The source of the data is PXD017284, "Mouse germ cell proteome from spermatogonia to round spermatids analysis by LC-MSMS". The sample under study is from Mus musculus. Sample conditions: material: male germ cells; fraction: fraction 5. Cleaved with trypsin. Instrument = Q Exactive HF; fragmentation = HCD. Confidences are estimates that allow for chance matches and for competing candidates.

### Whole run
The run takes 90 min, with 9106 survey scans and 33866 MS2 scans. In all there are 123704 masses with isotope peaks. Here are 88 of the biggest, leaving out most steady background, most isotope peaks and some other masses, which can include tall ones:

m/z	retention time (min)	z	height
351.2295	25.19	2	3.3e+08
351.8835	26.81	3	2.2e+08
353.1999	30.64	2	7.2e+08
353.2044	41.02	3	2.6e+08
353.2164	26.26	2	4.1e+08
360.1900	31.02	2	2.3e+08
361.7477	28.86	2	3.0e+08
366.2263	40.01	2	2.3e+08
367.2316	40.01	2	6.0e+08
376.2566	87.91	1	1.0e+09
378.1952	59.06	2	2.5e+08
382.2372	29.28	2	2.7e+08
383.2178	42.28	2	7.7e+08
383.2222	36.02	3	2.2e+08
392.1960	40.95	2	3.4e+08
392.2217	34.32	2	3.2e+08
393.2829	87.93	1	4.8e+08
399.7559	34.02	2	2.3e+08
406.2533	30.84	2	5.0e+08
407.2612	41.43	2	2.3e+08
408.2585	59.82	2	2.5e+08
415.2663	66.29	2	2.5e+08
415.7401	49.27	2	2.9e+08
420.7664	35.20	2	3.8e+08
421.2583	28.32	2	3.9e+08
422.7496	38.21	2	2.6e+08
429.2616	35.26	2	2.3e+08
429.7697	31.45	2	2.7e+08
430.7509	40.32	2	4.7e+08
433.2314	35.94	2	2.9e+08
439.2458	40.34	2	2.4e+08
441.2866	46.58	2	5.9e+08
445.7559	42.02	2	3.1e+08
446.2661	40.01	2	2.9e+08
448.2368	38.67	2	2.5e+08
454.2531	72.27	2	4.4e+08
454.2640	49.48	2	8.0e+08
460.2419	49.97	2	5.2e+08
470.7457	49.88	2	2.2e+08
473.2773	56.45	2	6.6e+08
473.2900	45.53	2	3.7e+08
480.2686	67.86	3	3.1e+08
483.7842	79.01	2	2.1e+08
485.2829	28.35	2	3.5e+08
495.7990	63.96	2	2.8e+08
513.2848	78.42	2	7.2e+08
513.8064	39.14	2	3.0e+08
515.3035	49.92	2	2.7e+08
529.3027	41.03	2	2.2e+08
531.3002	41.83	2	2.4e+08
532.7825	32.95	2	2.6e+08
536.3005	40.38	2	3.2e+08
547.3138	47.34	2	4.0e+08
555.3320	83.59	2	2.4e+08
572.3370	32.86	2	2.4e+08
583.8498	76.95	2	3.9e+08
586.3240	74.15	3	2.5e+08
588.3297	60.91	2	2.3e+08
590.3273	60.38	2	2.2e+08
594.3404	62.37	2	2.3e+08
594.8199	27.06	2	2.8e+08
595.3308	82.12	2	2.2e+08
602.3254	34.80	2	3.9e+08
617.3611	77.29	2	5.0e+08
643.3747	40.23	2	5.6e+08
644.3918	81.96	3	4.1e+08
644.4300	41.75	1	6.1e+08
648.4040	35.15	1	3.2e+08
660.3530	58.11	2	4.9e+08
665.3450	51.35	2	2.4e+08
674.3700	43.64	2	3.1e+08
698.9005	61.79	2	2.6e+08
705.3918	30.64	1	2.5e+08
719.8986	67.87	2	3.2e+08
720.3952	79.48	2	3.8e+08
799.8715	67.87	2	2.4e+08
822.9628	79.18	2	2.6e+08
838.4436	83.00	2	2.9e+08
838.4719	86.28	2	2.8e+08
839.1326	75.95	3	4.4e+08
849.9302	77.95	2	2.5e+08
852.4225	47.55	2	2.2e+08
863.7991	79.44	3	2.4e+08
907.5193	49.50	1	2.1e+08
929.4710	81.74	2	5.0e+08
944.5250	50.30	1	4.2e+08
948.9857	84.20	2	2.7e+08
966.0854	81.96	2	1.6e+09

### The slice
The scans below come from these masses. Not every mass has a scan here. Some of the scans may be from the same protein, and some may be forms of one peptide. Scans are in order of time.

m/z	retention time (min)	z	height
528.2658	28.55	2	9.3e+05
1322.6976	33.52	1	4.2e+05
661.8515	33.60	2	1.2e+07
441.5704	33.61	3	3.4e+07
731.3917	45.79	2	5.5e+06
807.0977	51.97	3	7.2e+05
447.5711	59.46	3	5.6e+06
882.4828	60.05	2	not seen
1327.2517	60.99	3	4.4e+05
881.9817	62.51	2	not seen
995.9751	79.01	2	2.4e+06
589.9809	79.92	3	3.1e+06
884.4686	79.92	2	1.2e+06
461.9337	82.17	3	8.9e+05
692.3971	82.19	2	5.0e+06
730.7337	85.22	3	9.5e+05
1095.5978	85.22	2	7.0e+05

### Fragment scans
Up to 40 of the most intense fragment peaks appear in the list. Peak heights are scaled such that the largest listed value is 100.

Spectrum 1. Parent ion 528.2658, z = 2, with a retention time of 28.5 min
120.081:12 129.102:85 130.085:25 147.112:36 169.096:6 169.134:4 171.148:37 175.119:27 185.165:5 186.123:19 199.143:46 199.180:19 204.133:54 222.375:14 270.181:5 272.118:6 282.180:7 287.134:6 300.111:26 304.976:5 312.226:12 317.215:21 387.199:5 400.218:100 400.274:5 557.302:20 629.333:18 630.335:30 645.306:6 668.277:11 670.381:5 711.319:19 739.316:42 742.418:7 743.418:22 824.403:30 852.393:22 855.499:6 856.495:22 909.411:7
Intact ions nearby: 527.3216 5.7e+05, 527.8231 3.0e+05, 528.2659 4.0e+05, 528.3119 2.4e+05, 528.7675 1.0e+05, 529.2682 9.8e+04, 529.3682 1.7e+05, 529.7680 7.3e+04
Putative peptide: C[Pyro-carbamidomethyl]RPSPSALGK
Reliability: 75%
Alternative assignments: nothing close
Fragment assignments: 129.102 y1-H2O; 130.085 y1-NH3; 147.112 y1; 186.123 y2-H2O; 204.133 y2; 272.118 a2; 300.111 b2; 317.215 y3; 668.277 b6; 711.319 a7; 739.316 b7; 824.403 a8; 852.393 b8; 909.411 b9

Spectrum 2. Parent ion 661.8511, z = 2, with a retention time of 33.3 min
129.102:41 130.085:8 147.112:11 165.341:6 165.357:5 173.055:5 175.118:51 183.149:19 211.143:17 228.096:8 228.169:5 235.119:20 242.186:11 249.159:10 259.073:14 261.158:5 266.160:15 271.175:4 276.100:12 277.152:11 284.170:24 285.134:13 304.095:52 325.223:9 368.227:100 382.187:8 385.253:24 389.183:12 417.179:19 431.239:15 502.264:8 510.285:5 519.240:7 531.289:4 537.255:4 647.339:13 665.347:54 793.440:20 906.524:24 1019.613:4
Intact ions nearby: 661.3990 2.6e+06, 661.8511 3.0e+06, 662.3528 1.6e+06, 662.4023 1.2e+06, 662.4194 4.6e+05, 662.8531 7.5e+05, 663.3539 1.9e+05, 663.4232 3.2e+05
Putative peptide: N[Deamidated]GMILKPHFHK
Reliability: 98%
Alternative assignments: nothing close
Fragment assignments: 129.102 y1-H2O; 130.085 y1-NH3; 147.112 y1; 173.055 b2; 266.160 y2-H2O; 276.100 a3; 284.170 y2; 304.095 b3; 382.187 int PHF; 389.183 a4; 417.179 b4; 431.239 y3; 519.240 int PHFH; 665.347 y5; 793.440 y6; 906.524 y7; 1019.613 y8

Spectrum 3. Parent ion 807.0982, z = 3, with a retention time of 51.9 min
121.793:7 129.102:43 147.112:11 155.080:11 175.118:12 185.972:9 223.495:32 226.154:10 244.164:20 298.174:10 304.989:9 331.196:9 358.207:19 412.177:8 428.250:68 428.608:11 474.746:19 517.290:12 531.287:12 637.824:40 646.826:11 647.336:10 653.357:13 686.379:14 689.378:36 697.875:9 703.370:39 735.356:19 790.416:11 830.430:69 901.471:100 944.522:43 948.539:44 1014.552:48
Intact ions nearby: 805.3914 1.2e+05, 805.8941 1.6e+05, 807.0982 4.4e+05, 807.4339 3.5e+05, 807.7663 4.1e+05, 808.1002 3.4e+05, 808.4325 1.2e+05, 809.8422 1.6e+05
Putative peptide: KPQDLAHTGISSGLIAGSSIQNPK
Reliability: 99%
Alternative assignments: nothing close
Fragment assignments: 129.102 y1-H2O; 147.112 y1; 226.154 b2; 244.164 y2; 358.207 y3; 474.746 b9 2+; 531.287 b10 2+; 637.824 b13-H2O 2+; 646.826 b13 2+; 653.357 b6; 686.379 y6; 703.370 b14 2+; 790.416 b7; 830.430 y8; 901.471 y9; 1014.552 y10

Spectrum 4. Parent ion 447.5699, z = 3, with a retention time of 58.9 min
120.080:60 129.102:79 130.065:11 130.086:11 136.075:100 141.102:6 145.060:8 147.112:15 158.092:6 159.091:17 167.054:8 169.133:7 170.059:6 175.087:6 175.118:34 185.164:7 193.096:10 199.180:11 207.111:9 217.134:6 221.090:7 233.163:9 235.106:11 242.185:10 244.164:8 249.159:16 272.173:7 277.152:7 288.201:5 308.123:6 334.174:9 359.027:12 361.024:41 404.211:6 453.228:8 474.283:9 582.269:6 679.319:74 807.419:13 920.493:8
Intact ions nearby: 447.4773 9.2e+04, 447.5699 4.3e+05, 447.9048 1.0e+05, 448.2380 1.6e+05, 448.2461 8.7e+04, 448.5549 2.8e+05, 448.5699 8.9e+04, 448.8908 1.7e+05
Putative peptide: SGYLLKPEFMR
Reliability: 99%
Alternative assignments: nothing close
Fragment assignments: 120.080 imm(F); 136.075 imm(Y); 145.060 b2; 158.092 y1-NH3; 175.118 y1; 193.096 int GY-CO; 221.090 int GY; 242.185 int LK; 249.159 int YL-CO; 277.152 int YL; 308.123 b3; 334.174 int GYL; 404.211 y6 2+; 453.228 y3; 582.269 y4; 679.319 y5; 807.419 y6; 920.493 y7

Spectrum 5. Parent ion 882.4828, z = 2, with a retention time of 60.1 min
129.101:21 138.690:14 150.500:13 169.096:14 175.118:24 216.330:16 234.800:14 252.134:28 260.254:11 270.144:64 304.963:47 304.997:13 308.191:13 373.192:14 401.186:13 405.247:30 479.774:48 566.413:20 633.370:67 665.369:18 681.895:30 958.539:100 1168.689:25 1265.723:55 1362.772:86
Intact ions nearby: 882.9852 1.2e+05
Putative peptide: APTMPPPLPPVPPQPAR isolated at M+1
Reliability: 99%
Alternative assignments: nothing close
Fragment assignments: 169.096 b2; 175.118 y1; 252.134 b3-H2O; 270.144 b3; 401.186 b4; 405.247 int PPPL; 479.774 y9 2+; 633.370 y12 2+; 665.369 y6; 681.895 y13 2+; 958.539 y9; 1168.689 y11; 1265.723 y12; 1362.772 y13

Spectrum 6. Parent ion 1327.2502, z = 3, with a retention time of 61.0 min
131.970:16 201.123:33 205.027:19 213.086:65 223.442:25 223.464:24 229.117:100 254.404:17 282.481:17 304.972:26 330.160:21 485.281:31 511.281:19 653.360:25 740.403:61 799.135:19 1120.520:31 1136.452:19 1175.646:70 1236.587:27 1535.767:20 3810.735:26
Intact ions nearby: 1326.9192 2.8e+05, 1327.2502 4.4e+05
Putative peptide: VETPDVNLDQEEEIQMETDEGQGGVN[Deamidated]GHADSPAPVNR isolated at M+2
Reliability: 40%
Alternative assignments: VETPDVN[Deamidated]LDQEEEIQMETDEGQGGVNGHADSPAPVNR isolated at M+2 (10%)
Fragment assignments, taking the likeliest candidate: 201.123 a2; 229.117 b2; 330.160 b3; 485.281 y4; 653.360 y6; 740.403 y7

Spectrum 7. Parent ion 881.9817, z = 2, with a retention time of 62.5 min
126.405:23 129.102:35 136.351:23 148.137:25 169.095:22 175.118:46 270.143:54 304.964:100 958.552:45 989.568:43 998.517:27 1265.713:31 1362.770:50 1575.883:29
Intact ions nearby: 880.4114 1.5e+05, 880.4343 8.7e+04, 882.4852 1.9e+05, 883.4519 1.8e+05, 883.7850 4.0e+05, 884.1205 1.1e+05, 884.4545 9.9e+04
Putative peptide: APTMPPPLPPVPPQPAR
Reliability: 90%
Alternative assignments: nothing close
Fragment assignments: 169.095 b2; 175.118 y1; 270.143 b3; 958.552 y9; 1265.713 y12; 1362.770 y13

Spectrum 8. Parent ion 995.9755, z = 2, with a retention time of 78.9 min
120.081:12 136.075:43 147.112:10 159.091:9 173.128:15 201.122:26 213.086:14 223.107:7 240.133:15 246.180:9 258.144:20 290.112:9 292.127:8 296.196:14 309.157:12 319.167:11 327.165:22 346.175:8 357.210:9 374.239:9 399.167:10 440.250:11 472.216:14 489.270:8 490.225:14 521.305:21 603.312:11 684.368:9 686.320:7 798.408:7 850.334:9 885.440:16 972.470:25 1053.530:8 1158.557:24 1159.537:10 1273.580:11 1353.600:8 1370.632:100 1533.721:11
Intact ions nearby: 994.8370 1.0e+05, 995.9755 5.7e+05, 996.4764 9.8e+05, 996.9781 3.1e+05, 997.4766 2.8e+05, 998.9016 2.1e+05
Putative peptide: LSLGSYPDWSSNYFQVK
Reliability: 99%
Alternative assignments: nothing close
Fragment assignments: 120.081 imm(F); 136.075 imm(Y); 147.112 y1; 159.091 imm(W); 173.128 a2; 201.122 b2; 213.086 int PD; 240.133 int SLG-H2O; 246.180 y2; 258.144 int SLG; 296.196 b3-H2O; 357.210 y3-NH3; 374.239 y3; 399.167 int PDW; 440.250 b5-H2O; 521.305 y4; 603.312 b6-H2O; 684.368 y5; 798.408 y6; 885.440 y7; 972.470 y8; 1158.557 y9; 1273.580 y10; 1353.600 y11-NH3; 1370.632 y11

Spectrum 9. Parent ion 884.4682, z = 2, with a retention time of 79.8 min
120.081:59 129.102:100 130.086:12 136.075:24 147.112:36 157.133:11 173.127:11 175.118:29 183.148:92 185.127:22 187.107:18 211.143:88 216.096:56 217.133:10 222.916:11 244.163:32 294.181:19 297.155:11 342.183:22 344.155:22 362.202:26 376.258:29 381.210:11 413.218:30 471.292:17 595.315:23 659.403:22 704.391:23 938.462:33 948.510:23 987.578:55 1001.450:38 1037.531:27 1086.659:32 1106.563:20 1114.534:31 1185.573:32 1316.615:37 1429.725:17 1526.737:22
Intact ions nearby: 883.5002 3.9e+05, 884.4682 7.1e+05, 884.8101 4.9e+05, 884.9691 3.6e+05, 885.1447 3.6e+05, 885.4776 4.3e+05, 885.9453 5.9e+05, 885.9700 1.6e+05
Putative peptide: KLPLMALSTTMAESFK
Reliability: 99%
Alternative assignments: nothing close
Fragment assignments: 120.081 imm(F); 129.102 y1-H2O; 130.086 y1-NH3; 147.112 y1; 294.181 y2; 342.183 int PLM; 381.210 y3; 413.218 int PLMA; 1001.450 y9; 1114.534 y10; 1185.573 y11; 1316.615 y12; 1429.725 y13; 1526.737 y14

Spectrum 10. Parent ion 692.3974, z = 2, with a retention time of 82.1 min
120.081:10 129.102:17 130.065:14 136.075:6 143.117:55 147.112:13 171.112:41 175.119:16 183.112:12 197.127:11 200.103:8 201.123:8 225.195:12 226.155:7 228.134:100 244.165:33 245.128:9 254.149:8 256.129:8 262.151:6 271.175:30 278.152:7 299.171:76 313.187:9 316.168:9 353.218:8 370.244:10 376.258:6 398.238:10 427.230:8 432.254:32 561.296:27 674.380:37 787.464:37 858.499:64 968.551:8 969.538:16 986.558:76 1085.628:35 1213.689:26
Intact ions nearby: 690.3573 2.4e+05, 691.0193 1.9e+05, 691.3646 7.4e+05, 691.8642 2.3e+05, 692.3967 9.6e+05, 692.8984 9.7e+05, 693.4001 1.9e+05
Putative peptide: AVGAVQALIEGLSR
Reliability: 99%
Alternative assignments: nothing close
Fragment assignments: 143.117 a2; 171.112 b2; 175.119 y1; 183.112 int LS-H2O; 200.103 int QA; 201.123 int LS; 228.134 b3; 262.151 y2; 271.175 a4; 299.171 b4; 313.187 int QAL; 370.244 a5; 398.238 b5; 432.254 y4; 561.296 y5; 674.380 y6; 787.464 y7; 858.499 y8; 968.551 y9-H2O; 969.538 y9-NH3; 986.558 y9; 1085.628 y10; 1213.689 y12

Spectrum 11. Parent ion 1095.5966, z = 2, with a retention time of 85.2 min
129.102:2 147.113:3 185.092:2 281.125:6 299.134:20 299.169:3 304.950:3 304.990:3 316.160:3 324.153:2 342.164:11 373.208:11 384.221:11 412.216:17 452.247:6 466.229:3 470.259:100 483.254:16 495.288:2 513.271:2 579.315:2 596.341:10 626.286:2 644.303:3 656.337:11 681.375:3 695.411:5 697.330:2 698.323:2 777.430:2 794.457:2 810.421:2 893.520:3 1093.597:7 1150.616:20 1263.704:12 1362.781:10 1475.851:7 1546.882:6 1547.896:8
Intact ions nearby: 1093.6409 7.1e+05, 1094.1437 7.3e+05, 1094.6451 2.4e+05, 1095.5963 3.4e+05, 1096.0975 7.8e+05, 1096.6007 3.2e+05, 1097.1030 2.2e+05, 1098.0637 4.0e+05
Putative peptide: MTPSNIAIVLGPNLLWPPEK
Reliability: 99%
Alternative assignments: nothing close
Fragment assignments: 129.102 y1-H2O; 147.113 y1; 185.092 int PS; 281.125 int PSN-H2O; 299.134 int PSN; 299.169 int NIA; 324.153 int PPE; 373.208 y3; 412.216 int PSNI; 452.247 y4-H2O; 470.259 y4; 483.254 int PSNIA; 596.341 int PSNIAI; 626.286 b6-H2O; 644.303 b6; 656.337 y5; 697.330 b7-H2O; 698.323 b7-NH3; 810.421 b8-H2O; 1093.597 y9; 1150.616 y10; 1263.704 y11; 1362.781 y12; 1475.851 y13; 1546.882 y14; 1547.896 y14 13C

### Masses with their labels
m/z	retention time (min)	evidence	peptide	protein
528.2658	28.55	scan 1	C[Pyro-carbamidomethyl]RPSPSALGK (uncertain)	Plcb3, if the peptide is right
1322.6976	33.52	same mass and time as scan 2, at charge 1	N[Deamidated]GMILKPHFHK	Rpl13
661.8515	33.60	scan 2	N[Deamidated]GMILKPHFHK	Rpl13
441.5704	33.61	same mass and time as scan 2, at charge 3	N[Deamidated]GMILKPHFHK	Rpl13
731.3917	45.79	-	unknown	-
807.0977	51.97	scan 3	KPQDLAHTGISSGLIAGSSIQNPK	Ubn2
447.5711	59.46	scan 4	SGYLLKPEFMR	Plcb3
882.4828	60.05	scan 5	APTMPPPLPPVPPQPAR isolated at M+1	Sh3bp1
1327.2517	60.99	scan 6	VETPDVNLDQEEEIQMETDEGQGGVN[Deamidated]GHADSPAPVNR isolated at M+2 (only a guess)	Mcm6, if the peptide is right
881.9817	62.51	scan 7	APTMPPPLPPVPPQPAR	Sh3bp1
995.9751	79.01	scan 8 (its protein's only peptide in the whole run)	LSLGSYPDWSSNYFQVK	Flad1 (rests on one peptide)
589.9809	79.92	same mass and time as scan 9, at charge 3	KLPLMALSTTMAESFK	Sh3bp1
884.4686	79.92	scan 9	KLPLMALSTTMAESFK	Sh3bp1
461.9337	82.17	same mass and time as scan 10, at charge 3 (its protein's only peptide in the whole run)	AVGAVQALIEGLSR	Nrk (rests on one peptide)
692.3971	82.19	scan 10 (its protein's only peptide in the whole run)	AVGAVQALIEGLSR	Nrk (rests on one peptide)
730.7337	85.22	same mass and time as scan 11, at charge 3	MTPSNIAIVLGPNLLWPPEK	Sh3bp1
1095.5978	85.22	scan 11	MTPSNIAIVLGPNLLWPPEK	Sh3bp1

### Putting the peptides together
- Scans 5, 7, 9 and 11: 3 peptides of SH3 domain-binding protein 1 (Sh3bp1, P55194). These scans cover residues 71-86, 418-437 and 607-623 of its 680 residues.